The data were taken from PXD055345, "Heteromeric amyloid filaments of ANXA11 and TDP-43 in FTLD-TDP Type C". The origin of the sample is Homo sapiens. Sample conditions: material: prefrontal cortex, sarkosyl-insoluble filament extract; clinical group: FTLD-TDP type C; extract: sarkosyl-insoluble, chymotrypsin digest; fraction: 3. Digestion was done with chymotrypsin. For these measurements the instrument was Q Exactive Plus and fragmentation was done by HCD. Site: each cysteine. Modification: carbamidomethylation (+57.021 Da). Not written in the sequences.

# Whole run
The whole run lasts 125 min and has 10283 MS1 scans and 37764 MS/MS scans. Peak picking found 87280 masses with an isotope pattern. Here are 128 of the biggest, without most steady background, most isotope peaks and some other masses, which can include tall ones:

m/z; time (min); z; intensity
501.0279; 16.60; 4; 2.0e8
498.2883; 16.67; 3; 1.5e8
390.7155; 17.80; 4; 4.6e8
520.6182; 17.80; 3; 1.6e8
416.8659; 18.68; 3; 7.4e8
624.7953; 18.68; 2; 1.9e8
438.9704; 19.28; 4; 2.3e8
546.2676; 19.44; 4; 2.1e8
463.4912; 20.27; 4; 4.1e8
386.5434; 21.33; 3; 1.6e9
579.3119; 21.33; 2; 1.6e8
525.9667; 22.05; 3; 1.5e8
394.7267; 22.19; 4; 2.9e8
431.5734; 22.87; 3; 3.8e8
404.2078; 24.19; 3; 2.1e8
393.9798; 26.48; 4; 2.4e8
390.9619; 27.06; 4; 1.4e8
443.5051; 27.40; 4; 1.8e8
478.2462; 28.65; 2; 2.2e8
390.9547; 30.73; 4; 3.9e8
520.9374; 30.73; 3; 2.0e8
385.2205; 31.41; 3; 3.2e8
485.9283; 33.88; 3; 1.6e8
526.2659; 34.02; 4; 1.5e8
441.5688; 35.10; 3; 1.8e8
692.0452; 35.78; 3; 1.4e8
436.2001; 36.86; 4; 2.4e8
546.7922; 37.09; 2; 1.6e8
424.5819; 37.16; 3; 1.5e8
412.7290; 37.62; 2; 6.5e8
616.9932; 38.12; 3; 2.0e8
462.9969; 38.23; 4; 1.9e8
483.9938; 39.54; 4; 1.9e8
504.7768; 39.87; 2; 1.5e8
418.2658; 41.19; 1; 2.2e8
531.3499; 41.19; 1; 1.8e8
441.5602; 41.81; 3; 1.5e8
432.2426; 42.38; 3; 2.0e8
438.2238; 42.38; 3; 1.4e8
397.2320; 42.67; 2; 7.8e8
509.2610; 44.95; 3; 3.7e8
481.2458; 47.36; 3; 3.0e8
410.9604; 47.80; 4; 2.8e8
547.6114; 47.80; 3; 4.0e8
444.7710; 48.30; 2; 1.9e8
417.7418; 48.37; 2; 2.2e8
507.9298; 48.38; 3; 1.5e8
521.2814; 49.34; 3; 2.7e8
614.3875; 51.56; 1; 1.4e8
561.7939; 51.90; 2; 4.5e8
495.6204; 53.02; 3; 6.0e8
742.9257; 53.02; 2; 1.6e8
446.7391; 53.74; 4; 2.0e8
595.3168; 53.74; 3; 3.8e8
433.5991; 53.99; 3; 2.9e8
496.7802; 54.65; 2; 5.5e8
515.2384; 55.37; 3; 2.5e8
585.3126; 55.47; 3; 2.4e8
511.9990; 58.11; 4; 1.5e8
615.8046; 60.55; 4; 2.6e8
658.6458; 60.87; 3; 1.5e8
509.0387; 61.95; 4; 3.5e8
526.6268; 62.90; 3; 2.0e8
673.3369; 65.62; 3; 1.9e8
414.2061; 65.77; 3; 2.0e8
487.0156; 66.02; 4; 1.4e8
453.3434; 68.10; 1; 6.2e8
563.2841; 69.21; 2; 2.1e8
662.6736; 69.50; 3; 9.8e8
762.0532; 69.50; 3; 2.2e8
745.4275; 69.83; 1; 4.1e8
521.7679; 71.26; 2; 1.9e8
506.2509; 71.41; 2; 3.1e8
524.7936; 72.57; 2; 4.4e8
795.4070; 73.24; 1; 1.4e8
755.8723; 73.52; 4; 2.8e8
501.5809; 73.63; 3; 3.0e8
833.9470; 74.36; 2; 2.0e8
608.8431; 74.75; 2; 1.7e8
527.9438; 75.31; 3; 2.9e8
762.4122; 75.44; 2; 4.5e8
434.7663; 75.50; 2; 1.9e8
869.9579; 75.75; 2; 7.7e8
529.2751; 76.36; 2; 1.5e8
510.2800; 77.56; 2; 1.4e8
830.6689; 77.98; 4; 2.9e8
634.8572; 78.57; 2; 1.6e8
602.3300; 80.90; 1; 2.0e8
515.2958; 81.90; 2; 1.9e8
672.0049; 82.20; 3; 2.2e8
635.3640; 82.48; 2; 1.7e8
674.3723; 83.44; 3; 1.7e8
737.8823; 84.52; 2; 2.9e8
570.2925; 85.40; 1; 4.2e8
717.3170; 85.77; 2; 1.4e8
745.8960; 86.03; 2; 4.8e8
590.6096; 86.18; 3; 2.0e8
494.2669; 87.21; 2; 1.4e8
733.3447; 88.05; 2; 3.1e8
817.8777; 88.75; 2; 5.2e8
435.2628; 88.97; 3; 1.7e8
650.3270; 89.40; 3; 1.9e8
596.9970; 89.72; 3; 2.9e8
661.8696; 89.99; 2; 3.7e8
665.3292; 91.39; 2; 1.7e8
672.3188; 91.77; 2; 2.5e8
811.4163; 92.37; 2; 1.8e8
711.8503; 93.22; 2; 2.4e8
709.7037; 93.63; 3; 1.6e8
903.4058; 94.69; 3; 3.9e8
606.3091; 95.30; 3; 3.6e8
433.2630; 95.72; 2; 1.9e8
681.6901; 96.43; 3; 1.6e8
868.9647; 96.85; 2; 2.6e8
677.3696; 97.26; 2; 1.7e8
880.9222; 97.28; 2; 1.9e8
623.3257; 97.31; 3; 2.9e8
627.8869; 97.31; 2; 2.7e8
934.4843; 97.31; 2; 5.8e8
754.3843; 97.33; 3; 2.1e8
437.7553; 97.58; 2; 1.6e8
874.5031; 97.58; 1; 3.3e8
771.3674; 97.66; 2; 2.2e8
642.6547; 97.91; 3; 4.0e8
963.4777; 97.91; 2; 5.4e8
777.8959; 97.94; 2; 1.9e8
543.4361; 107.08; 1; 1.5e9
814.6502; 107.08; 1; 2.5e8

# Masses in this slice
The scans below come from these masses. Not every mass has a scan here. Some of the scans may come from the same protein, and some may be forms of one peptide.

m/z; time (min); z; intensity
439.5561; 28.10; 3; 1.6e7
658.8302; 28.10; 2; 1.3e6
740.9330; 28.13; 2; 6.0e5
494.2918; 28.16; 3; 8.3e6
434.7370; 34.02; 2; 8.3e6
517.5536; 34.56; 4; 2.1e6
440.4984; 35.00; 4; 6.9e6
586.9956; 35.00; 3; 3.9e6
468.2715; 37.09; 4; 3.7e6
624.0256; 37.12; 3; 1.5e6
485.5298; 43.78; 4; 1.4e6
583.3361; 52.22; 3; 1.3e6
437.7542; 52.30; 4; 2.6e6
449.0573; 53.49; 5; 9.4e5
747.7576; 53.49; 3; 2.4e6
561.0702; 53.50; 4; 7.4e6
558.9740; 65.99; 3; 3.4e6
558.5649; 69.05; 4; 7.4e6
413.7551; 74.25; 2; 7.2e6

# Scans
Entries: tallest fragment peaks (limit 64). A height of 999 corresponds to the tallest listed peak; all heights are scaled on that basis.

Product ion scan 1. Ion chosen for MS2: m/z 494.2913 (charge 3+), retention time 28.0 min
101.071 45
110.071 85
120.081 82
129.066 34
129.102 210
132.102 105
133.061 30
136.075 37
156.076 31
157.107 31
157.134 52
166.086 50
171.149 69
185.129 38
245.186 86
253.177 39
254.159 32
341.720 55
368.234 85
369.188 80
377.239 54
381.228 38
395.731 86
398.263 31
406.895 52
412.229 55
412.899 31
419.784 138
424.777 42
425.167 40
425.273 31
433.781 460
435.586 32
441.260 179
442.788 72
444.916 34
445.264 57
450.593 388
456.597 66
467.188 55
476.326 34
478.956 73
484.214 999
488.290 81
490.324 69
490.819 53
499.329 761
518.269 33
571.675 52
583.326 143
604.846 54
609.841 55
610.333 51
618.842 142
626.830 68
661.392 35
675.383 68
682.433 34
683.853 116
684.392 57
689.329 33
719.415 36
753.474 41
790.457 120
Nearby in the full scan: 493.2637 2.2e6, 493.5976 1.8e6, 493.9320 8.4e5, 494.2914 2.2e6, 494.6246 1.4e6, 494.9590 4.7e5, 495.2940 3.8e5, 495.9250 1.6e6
Fragment matches: 484.21 -> b4 | 499.33 -> y9(2+) | 583.33 -> b10(2+) | 618.84 -> b11(2+) | 132.10 -> y1 | 245.19 -> y2 | 488.29 -> precursor-H2O(3+) | 369.19 -> b3 | 490.32 -> y9-H2O(2+) | 675.38 -> b12(2+) | 467.19 -> b4-NH3 | 609.84 -> b11-H2O(2+) | 490.82 -> y9-NH3(2+) | 157.13 -> int. AL-CO | 610.33 -> b11-NH3(2+) | 425.17 -> int. PDDP | 185.13 -> int. AL | 682.43 -> int. PARKTK | 254.16 -> b2
Best candidate: RPDDPARKTKALL, probability 99%

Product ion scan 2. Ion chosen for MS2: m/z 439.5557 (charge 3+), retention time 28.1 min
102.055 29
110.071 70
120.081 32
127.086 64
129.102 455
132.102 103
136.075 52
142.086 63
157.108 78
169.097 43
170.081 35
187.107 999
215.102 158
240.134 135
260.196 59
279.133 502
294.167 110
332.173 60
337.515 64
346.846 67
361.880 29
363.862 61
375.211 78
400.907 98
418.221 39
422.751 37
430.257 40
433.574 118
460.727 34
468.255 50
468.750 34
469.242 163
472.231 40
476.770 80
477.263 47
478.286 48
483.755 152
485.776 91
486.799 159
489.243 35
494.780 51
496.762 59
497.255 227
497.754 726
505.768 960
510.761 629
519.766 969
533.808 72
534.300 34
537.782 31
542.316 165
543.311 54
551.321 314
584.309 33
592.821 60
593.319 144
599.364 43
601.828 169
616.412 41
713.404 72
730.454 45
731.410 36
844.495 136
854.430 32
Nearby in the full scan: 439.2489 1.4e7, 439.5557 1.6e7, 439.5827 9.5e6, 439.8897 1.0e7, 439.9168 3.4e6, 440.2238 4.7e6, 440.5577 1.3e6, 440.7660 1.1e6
Fragment matches: 519.77 -> b9(2+) | 510.76 -> b9-H2O(2+) | 279.13 -> y2 | 469.24 -> b8(2+) | 593.32 -> b5 | 294.17 -> b2 | 375.21 -> b6(2+) | 110.07 -> Imm-H | 136.08 -> Imm-Y | 478.29 -> b4 | 731.41 -> b6-H2O | 460.73 -> b8-NH3(2+)
Best candidate: RHLADRMGTPY, probability 99%

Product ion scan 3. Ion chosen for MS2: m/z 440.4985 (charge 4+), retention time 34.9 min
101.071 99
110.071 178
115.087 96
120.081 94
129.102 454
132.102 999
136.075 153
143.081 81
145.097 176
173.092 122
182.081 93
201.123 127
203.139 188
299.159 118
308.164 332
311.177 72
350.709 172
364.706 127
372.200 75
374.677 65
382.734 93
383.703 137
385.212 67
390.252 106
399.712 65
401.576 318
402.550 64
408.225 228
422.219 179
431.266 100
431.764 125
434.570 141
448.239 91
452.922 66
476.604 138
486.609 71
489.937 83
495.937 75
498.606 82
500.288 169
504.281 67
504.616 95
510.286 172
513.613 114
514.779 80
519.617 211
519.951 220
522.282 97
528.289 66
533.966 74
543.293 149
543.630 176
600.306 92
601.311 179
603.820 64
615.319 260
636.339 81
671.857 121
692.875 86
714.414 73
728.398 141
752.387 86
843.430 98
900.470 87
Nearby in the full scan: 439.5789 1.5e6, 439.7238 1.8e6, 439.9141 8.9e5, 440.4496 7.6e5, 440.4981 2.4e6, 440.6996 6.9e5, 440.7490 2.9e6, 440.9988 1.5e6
Fragment matches: 132.10 -> y1 | 308.16 -> b5(2+) | 615.32 -> b5 | 519.95 -> b14(3+) 13C | 519.62 -> b14(3+) | 203.14 -> y2 | 422.22 -> b7(2+) | 543.63 -> b15(3+) 13C | 500.29 -> b4 | 543.29 -> b15(3+) | 728.40 -> b6 | 364.71 -> b6(2+) | 299.16 -> b5-H2O(2+) | 101.07 -> Imm-Q | 843.43 -> b7 | 692.88 -> b12(2+) | 636.34 -> b11(2+) | 514.78 -> b9(2+) | 372.20 -> b3 | 495.94 -> b13(3+)
Best candidate: RSQKDIDGKKDITAAL, probability 99%

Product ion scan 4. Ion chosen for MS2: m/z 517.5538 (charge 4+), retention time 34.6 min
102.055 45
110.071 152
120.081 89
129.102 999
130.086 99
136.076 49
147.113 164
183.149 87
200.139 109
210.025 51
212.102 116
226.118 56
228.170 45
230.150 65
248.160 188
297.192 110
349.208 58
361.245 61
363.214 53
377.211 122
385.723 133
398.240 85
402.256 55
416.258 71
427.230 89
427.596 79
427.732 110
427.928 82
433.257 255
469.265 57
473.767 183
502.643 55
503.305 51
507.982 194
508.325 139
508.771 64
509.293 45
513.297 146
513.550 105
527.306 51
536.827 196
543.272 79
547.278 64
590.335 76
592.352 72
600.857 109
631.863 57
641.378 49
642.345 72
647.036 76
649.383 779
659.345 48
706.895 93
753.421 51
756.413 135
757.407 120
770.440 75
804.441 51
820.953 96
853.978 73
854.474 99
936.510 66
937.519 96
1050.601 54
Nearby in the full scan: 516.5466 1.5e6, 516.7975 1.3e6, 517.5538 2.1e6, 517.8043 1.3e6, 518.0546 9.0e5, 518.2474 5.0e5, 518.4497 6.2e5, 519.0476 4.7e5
Fragment matches: 129.10 -> y1-H2O | 649.38 -> y12(2+) | 433.26 -> y12(3+) | 536.83 -> y10(2+) | 248.16 -> y2 | 147.11 -> y1 | 513.30 -> precursor-NH3(4+) | 385.72 -> b7(2+) | 377.21 -> b7-NH3(2+) | 600.86 -> y11(2+) | 200.14 -> int. AK | 513.55 -> precursor-NH3(4+) 13C | 854.47 -> b16(2+) 13C | 130.09 -> y1-NH3 | 820.95 -> y15(2+) | 706.90 -> y13(2+) | 647.04 -> y18(3+) | 590.34 -> y16(3+) | 770.44 -> b7 | 853.98 -> b16(2+) | 230.15 -> y2-H2O | 361.25 -> y3 | 226.12 -> int. PQ | 804.44 -> b15(2+) | 102.06 -> Imm-E | 228.17 -> b2
Best candidate: KVAKEVDPQGQRTIGVITK, probability 99%

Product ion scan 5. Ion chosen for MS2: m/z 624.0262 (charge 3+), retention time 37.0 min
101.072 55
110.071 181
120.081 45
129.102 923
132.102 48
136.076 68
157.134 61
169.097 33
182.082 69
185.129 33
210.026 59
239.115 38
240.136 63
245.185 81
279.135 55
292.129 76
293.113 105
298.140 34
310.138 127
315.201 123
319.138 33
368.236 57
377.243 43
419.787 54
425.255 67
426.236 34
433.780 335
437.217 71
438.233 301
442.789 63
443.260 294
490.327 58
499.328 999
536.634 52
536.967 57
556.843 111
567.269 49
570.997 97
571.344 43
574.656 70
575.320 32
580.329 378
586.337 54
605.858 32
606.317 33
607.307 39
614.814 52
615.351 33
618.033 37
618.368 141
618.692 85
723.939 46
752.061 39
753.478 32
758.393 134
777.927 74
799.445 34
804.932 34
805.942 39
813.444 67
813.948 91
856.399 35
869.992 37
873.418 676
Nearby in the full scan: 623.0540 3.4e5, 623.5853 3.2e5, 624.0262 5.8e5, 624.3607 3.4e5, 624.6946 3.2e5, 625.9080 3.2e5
Compared with scan 1, the neutral mass is about 389.20 Da heavier. The peaks in common include that scan's y1, y2 and y9(2+). Moved by the same mass, divided by the ion's charge: scan 1's b3 to 758.39 (b6 here), b4 to 873.42 (b7 here), b10(2+) to 777.93 (b13(2+) here), b11(2+) to 813.44 (b14(2+) here), b12(2+) to 869.99 (b15(2+) here).
Fragment matches: 499.33 -> y9(2+) | 873.42 -> b7 | 758.39 -> b6 | 556.84 -> y10(2+) | 813.95 -> b14(2+) 13C | 245.19 -> y2 | 777.93 -> b13(2+) | 437.22 -> b7(2+) | 813.44 -> b14(2+) | 490.33 -> y9-H2O(2+) | 132.10 -> y1 | 120.08 -> Imm-F | 869.99 -> b15(2+) | 856.40 -> b7-NH3 | 804.93 -> b14-NH3(2+)
Best candidate: KNFRPDDPARKTKALL, probability 90%

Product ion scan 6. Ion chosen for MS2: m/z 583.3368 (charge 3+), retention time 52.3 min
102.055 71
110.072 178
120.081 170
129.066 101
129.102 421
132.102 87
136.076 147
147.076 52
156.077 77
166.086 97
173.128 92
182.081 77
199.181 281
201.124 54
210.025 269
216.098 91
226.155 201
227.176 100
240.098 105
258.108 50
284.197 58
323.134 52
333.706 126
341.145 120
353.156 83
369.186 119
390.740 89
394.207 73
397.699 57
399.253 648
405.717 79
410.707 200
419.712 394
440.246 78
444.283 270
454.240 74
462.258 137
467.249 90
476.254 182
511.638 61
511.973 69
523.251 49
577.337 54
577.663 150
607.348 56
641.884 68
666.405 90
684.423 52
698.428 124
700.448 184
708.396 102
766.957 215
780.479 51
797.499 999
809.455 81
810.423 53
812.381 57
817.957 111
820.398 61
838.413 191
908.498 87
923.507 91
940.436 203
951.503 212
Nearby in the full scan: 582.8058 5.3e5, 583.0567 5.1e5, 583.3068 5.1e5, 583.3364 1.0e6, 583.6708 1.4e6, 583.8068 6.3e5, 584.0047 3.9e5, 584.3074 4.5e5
Fragment matches: 797.50 -> y7 | 399.25 -> y7(2+) | 419.71 -> b7(2+) | 766.96 -> y13(2+) | 951.50 -> b8 | 410.71 -> b7-H2O(2+) | 838.41 -> b7 | 700.45 -> y6 | 476.25 -> b8(2+) | 110.07 -> Imm-H | 577.66 -> precursor-NH3(3+) | 698.43 -> y12(2+) | 369.19 -> b6(2+) | 216.10 -> b2 | 923.51 -> a8 | 666.41 -> int. PGLRNK | 467.25 -> b8-H2O(2+) | 390.74 -> y7-NH3(2+) | 132.10 -> y1 | 353.16 -> b3 | 511.97 -> y13(3+) 13C | 641.88 -> y11(2+) | 511.64 -> y13(3+) | 820.40 -> b7-H2O | 577.34 -> precursor-H2O(3+) | 810.42 -> a7 | 780.48 -> y7-NH3
Best candidate: TNHIRDTLPGLRNKL, probability 99%

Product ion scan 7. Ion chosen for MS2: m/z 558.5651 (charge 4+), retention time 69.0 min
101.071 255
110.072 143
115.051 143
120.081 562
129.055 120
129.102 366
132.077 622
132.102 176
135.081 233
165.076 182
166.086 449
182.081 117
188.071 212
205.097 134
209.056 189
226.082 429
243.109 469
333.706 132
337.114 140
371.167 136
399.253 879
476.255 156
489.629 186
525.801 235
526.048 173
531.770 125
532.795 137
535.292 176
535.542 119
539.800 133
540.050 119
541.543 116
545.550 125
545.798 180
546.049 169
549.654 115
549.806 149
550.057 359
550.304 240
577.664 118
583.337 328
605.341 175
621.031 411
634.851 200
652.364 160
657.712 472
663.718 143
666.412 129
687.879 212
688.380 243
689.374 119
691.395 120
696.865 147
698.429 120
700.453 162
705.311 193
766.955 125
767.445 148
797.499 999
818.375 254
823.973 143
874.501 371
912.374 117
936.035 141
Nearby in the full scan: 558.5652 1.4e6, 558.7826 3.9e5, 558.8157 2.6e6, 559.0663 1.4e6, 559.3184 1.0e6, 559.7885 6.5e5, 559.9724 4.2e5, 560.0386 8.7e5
Compared with scan 6, the neutral mass is about 483.24 Da heavier. Recurring here: scan 6's y1, y6, y7, y7(2+), y12(2+) and y13(2+).
Fragment matches: 797.50 -> y7 | 399.25 -> y7(2+) | 243.11 -> b2 | 226.08 -> b2-NH3 | 621.03 -> y16(3+) | 874.50 -> y15(2+) | 583.34 -> y15(3+) | 101.07 -> Imm-Q | 132.10 -> y1 | 700.45 -> y6 | 663.72 -> y17(3+) | 110.07 -> Imm-H | 823.97 -> y14(2+) | 371.17 -> b3 | 766.96 -> y13(2+) | 698.43 -> y12(2+) | 549.65 -> y14(3+)
Best candidate: NQQLTNHIRDTLPGLRNKL, probability 99%

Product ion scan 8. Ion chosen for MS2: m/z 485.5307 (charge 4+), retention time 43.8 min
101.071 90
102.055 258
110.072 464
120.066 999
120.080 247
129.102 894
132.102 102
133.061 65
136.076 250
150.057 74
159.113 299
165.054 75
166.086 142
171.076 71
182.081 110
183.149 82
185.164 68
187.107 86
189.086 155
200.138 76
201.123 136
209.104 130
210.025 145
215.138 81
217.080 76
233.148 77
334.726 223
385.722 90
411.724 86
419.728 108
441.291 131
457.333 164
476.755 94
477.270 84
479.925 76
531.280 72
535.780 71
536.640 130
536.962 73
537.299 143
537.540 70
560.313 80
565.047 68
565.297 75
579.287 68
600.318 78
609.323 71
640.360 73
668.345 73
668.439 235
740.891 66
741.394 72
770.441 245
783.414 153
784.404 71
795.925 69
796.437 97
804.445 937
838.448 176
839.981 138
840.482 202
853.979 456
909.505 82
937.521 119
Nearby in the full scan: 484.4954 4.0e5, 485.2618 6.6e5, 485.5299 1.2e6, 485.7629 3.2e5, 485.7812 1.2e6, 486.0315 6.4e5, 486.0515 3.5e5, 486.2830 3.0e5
Relative to scan 4, the neutral mass is about 128.09 Da lighter. Shared peaks include that scan's b7, b7(2+), b15(2+) and b16(2+). Shifted by that mass: scan 4's y2 to 120.07 (y1 here), y3 to 233.15 (y2 here).
Fragment matches: 120.07 -> y1 | 804.45 -> b15(2+) | 853.98 -> b16(2+) | 102.06 -> y1-H2O | 770.44 -> b7 | 536.64 -> b15(3+) | 385.72 -> b7(2+) | 101.07 -> Imm-Q | 215.14 -> y2-H2O | 233.15 -> y2 | 479.93 -> b13(3+) | 668.35 -> int. PQGQRT | 795.93 -> b15-NH3(2+)
Best candidate: KVAKEVDPQGQRTIGVIT, probability 90%

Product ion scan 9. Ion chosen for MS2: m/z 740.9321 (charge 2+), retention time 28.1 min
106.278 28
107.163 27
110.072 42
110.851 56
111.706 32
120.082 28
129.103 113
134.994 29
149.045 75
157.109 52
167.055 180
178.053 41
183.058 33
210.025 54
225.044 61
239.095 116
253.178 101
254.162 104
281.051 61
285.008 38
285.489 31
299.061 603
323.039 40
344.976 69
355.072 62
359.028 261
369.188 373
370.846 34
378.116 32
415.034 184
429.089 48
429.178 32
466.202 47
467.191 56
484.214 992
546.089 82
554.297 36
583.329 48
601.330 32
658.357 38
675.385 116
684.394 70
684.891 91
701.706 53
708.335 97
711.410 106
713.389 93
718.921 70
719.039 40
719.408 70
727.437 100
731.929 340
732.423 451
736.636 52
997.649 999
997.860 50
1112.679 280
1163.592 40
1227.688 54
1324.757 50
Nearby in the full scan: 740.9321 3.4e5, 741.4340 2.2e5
Same neutral mass as scan 1, at another charge and at about the same time. Shared peaks include that scan's b2, b3, b4, b10(2+) and b12(2+).
Fragment matches: 997.65 -> y9 | 484.21 -> b4 | 732.42 -> precursor-NH3(2+) | 369.19 -> b3 | 731.93 -> precursor-H2O(2+) | 1112.68 -> y10 | 675.39 -> b12(2+) | 254.16 -> b2 | 467.19 -> b4-NH3 | 1324.76 -> y12 | 583.33 -> b10(2+) | 466.20 -> b4-H2O
Best candidate: RPDDPARKTKALL, probability 99%

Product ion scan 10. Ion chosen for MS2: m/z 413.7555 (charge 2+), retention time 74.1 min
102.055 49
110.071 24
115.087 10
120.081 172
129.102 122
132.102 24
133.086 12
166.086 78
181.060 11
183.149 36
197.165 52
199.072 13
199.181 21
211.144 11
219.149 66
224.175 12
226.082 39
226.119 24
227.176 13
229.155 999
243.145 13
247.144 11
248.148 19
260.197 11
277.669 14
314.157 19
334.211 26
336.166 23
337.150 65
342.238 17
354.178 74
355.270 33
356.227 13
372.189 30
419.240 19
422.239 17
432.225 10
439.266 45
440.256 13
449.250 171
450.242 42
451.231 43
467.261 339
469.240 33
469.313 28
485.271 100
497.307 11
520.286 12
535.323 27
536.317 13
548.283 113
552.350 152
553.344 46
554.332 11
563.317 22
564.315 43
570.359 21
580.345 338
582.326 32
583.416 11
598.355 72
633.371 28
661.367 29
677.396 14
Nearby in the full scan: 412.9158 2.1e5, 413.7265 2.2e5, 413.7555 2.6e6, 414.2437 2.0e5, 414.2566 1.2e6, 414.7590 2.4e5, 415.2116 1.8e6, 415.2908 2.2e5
Fragment matches: 229.16 -> y2 | 467.26 -> b4-H2O | 580.35 -> b5-H2O | 485.27 -> b4 | 354.18 -> b3-H2O | 598.36 -> b5 | 102.06 -> a1 | 226.08 -> b2-H2O | 355.27 -> int. KLL | 372.19 -> b3 | 469.31 -> int. NKLL | 132.10 -> y1 | 199.18 -> int. LL-CO | 570.36 -> a5 | 342.24 -> y3 | 677.40 -> b6-H2O | 243.15 -> int. NK | 356.23 -> int. NKL | 227.18 -> int. LL | 211.14 -> y2-H2O | 583.42 -> y5
Best candidate: ENKLLPL, probability 99%

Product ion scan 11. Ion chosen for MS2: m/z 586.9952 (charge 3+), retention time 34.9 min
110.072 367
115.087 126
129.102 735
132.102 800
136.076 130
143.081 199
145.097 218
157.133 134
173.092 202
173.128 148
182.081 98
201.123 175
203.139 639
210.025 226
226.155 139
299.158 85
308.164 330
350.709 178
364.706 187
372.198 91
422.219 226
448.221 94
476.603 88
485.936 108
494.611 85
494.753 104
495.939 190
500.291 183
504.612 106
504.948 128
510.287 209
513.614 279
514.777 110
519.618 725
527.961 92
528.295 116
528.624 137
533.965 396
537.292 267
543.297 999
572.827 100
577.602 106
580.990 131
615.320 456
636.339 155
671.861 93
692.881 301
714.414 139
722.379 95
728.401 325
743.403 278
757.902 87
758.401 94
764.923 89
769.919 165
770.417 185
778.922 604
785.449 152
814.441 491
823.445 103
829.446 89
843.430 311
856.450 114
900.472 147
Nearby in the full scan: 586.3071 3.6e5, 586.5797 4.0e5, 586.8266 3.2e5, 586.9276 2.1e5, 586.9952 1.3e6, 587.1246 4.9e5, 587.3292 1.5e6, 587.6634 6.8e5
The same neutral mass as scan 3, at another charge and at about the same time. The peaks in common include scan 3's b6(2+), b7, b7(2+), b9(2+), b11(2+), b12(2+), y1 and y2.
Fragment matches: 132.10 -> y1 | 203.14 -> y2 | 778.92 -> b14(2+) | 814.44 -> b15(2+) | 615.32 -> b5 | 308.16 -> b5(2+) | 728.40 -> b6 | 843.43 -> b7 | 692.88 -> b12(2+) | 743.40 -> b13(2+) | 422.22 -> b7(2+) | 145.10 -> int. TA-CO | 173.09 -> int. TA | 143.08 -> int. AA | 364.71 -> b6(2+) | 770.42 -> b14-H2O(2+) 13C | 500.29 -> b4 | 769.92 -> b14-H2O(2+) | 636.34 -> b11(2+) | 580.99 -> precursor-H2O(3+) | 115.09 -> int. AA-CO | 514.78 -> b9(2+) | 572.83 -> y11(2+) | 372.20 -> b3 | 299.16 -> b5-H2O(2+)
Best candidate: RSQKDIDGKKDITAAL, probability 99%

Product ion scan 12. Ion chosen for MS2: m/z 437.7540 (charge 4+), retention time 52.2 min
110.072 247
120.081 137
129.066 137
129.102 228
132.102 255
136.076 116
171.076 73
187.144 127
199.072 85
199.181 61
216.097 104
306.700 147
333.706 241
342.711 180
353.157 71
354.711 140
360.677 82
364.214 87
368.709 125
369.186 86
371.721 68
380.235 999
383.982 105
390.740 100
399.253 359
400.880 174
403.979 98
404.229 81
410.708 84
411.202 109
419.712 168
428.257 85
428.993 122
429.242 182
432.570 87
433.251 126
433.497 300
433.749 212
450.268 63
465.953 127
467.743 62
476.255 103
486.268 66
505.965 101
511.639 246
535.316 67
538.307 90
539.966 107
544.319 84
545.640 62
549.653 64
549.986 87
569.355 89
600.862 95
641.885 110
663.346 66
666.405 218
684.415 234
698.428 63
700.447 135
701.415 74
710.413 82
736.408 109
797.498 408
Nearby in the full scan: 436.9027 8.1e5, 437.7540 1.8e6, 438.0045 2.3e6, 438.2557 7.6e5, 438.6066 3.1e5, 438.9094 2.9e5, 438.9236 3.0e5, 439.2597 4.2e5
The same neutral mass as scan 6, at another charge and at about the same time. Recurring here: scan 6's b8(2+), y1, y6, y7, y7(2+), y11(2+), y12(2+) and y13(3+).
Fragment matches: 797.50 -> y7 | 399.25 -> y7(2+) | 433.50 -> precursor-NH3(4+) | 132.10 -> y1 | 110.07 -> Imm-H | 511.64 -> y13(3+) | 666.41 -> int. PGLRNK | 433.75 -> precursor-NH3(4+) 13C | 419.71 -> b7(2+) | 700.45 -> y6 | 465.95 -> y12(3+) | 433.25 -> precursor-H2O(4+) | 641.89 -> y11(2+) | 411.20 -> b7-NH3(2+) | 383.98 -> y13(4+) | 216.10 -> b2 | 476.26 -> b8(2+) | 390.74 -> y7-NH3(2+) | 538.31 -> int. PGLRN | 549.99 -> y14(3+) 13C | 369.19 -> b6(2+) | 199.07 -> b2-NH3 | 428.26 -> y11(3+) | 410.71 -> b7-H2O(2+) | 360.68 -> b6-NH3(2+) | 353.16 -> b3 | 486.27 -> int. IRDT | 549.65 -> y14(3+) | 698.43 -> y12(2+) | 467.74 -> b8-NH3(2+)
Best candidate: TNHIRDTLPGLRNKL, probability 99%

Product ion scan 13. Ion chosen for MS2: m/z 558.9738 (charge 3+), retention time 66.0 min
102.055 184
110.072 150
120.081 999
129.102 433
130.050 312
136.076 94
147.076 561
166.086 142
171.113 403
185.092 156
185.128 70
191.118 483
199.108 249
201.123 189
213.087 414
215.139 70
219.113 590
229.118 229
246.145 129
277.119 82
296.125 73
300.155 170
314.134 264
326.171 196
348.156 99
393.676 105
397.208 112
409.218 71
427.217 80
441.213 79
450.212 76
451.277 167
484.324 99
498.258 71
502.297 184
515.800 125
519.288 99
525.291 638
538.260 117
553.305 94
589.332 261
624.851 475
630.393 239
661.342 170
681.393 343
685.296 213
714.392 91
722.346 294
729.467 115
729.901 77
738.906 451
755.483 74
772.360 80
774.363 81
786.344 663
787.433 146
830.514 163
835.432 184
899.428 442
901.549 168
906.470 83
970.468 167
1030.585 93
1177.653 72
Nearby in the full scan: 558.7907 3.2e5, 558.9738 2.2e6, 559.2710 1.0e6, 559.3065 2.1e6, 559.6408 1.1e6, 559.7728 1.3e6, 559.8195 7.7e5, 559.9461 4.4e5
Fragment matches: 120.08 -> Imm-F | 525.29 -> y14(3+) | 219.11 -> int. AF | 147.08 -> y1 | 191.12 -> int. AF-CO | 624.85 -> y11(2+) | 738.91 -> y13(2+) | 213.09 -> int. PD | 171.11 -> a2 | 681.39 -> y12(2+) | 130.05 -> y1-NH3 | 314.13 -> b3 | 589.33 -> y10(2+) | 199.11 -> b2 | 630.39 -> y5 | 229.12 -> y2-NH3 | 326.17 -> int. PDL | 201.12 -> int. TV | 502.30 -> y4 | 102.06 -> Imm-E | 300.16 -> int. DLA | 901.55 -> y8 | 451.28 -> y8(2+) | 830.51 -> y7 | 185.09 -> int. PD-CO | 787.43 -> y14(2+) | 246.15 -> y2 | 515.80 -> y9(2+) | 729.47 -> y6 | 397.21 -> int. PDLA | 484.32 -> int. VKKQ | 348.16 -> int. AFE | 1030.59 -> y9 | 277.12 -> int. FE | 774.36 -> b7 | 427.22 -> b4 | 729.90 -> y13-H2O(2+) | 296.13 -> b3-H2O | 1177.65 -> y10 | 498.26 -> b5 | 185.13 -> int. LA
Best candidate: TPDLAFEATVKKQVQ, probability 99%

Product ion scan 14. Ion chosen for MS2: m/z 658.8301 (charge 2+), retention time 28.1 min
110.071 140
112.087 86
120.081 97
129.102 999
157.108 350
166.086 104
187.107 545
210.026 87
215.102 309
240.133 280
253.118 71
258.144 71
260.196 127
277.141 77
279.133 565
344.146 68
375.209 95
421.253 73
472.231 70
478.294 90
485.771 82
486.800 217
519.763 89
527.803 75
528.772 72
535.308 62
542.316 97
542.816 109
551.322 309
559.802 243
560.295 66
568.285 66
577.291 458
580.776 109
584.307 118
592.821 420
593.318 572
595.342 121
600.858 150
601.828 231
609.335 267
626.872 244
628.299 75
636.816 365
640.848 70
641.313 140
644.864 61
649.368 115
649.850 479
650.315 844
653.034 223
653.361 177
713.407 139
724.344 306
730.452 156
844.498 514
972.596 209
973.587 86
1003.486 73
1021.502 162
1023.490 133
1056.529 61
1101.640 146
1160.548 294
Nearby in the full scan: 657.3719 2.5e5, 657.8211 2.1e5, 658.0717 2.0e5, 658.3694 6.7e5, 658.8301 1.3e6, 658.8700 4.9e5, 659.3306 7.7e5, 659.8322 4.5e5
Same neutral mass as scan 2, at another charge and at about the same time. Recurring here: that scan's b4, b5, b6(2+), b9(2+) and y2.
Fragment matches: 650.32 -> precursor-NH3(2+) | 593.32 -> b5 | 279.13 -> y2 | 724.34 -> y6 | 1160.55 -> y10 | 1021.50 -> b9-NH3 | 110.07 -> Imm-H | 1023.49 -> y9 | 580.78 -> y10(2+) | 375.21 -> b6(2+) | 478.29 -> b4 | 519.76 -> b9(2+) | 112.09 -> Imm-R-NH3 | 277.14 -> b2-NH3 | 568.29 -> b10(2+)
Best candidate: RHLADRMGTPY, probability 99%

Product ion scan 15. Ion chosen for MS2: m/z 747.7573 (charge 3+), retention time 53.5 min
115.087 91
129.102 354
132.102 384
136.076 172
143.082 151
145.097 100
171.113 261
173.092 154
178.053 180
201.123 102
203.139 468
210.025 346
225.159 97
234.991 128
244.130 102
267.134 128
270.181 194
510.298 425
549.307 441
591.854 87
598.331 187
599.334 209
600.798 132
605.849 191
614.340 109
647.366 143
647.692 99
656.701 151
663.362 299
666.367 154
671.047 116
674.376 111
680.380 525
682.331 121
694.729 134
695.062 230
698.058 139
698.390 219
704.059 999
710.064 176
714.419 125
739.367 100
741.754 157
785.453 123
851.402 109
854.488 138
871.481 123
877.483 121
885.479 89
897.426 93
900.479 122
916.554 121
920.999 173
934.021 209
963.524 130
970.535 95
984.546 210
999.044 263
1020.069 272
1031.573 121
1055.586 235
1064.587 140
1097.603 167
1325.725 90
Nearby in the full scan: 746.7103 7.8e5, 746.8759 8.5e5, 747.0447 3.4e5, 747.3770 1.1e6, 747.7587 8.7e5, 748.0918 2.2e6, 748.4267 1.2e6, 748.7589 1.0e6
Relative to scan 3, the neutral mass is about 482.29 Da heavier. The peaks in common include scan 3's y1 and y2. Moved by the same mass, divided by the ion's charge: scan 3's b3 to 854.49 (b8 here), b5 to 1097.60 (b10 here), b5(2+) to 549.31 (b10(2+) here), b6(2+) to 605.85 (b11(2+) here), b7 to 1325.73 (b12 here).
Fragment matches: 203.14 -> y2 | 549.31 -> b10(2+) | 132.10 -> y1 | 663.36 -> b12(2+) | 1020.07 -> b19(2+) | 171.11 -> b2 | 1055.59 -> b20(2+) | 984.55 -> b18(2+) | 934.02 -> b17(2+) | 270.18 -> b3 | 605.85 -> b11(2+) | 710.06 -> y20(3+) | 1097.60 -> b10 | 741.75 -> precursor-H2O(3+) | 1064.59 -> y20(2+) | 854.49 -> b8 | 871.48 -> y16-NH3(2+) | 877.48 -> b16(2+) | 1031.57 -> y10 | 916.55 -> y9 | 244.13 -> int. TAA | 1325.73 -> b12
Best candidate: IGVVNRSQKDIDGKKDITAAL, probability 99%

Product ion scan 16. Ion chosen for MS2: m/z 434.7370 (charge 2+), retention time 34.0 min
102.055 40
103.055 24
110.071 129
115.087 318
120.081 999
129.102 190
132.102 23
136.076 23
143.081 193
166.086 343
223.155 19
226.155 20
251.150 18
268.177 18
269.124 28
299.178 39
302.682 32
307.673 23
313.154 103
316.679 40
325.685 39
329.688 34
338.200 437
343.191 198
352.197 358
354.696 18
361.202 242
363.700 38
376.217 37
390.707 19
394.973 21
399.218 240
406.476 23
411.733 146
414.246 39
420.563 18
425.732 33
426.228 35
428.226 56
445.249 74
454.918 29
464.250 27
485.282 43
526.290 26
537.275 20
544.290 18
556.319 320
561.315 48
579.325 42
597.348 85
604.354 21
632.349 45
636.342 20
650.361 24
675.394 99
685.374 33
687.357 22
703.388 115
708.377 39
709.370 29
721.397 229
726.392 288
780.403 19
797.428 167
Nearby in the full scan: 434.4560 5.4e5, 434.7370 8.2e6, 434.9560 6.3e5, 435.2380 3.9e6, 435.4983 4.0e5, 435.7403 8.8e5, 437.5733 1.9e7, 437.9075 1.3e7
Fragment matches: 120.08 -> Imm-F | 352.20 -> b6(2+) | 166.09 -> y1 | 556.32 -> b5 | 115.09 -> a2 | 726.39 -> y5 | 399.22 -> y6(2+) | 343.19 -> b6-H2O(2+) | 143.08 -> b2 | 797.43 -> y6 | 703.39 -> b6 | 313.15 -> y2 | 675.39 -> a6 | 597.35 -> y4 | 428.23 -> b4 | 561.32 -> int. ERKF | 485.28 -> int. AERK | 102.06 -> Imm-E | 414.25 -> int. ERK | 299.18 -> y4(2+) | 708.38 -> y5-H2O | 363.70 -> y5(2+) | 426.23 -> precursor-NH3(2+) | 425.73 -> precursor-H2O(2+) | 685.37 -> b6-H2O | 709.37 -> y5-NH3 | 390.71 -> y6-NH3(2+) | 780.40 -> y6-NH3 | 354.70 -> y5-H2O(2+)
Best candidate: AAERKFF, probability 99%

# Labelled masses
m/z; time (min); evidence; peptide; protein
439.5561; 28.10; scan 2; RHLADRMGTPY; DNM1
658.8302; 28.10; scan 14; RHLADRMGTPY; DNM1
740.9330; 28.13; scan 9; RPDDPARKTKALL; DNM1
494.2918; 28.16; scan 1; RPDDPARKTKALL; DNM1
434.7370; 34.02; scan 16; AAERKFF; DNM1 (or a close relative)
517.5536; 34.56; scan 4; KVAKEVDPQGQRTIGVITK; DNM1
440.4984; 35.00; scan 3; RSQKDIDGKKDITAAL; DNM1
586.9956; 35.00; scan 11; RSQKDIDGKKDITAAL; DNM1
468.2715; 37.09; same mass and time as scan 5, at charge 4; KNFRPDDPARKTKALL; DNM1
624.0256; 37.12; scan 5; KNFRPDDPARKTKALL; DNM1
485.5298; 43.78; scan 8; KVAKEVDPQGQRTIGVIT; DNM1
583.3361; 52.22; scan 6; TNHIRDTLPGLRNKL; DNM1
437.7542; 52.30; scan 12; TNHIRDTLPGLRNKL; DNM1
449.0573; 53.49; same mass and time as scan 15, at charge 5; IGVVNRSQKDIDGKKDITAAL; DNM1
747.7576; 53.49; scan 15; IGVVNRSQKDIDGKKDITAAL; DNM1
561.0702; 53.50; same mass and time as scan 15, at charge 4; IGVVNRSQKDIDGKKDITAAL; DNM1
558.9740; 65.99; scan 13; TPDLAFEATVKKQVQ; a variant or close relative of DNM1
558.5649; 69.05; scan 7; NQQLTNHIRDTLPGLRNKL; DNM1
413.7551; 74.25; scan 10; ENKLLPL; DNM1 (or a close relative)

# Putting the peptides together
- Scans 1, 2, 3, 4, 5, 6, 7, 8, 9, 10, 11, 12, 13, 14, 15 and 16: 12 peptides of Dynamin-1 (DNM1, Q05193) or of its close relatives.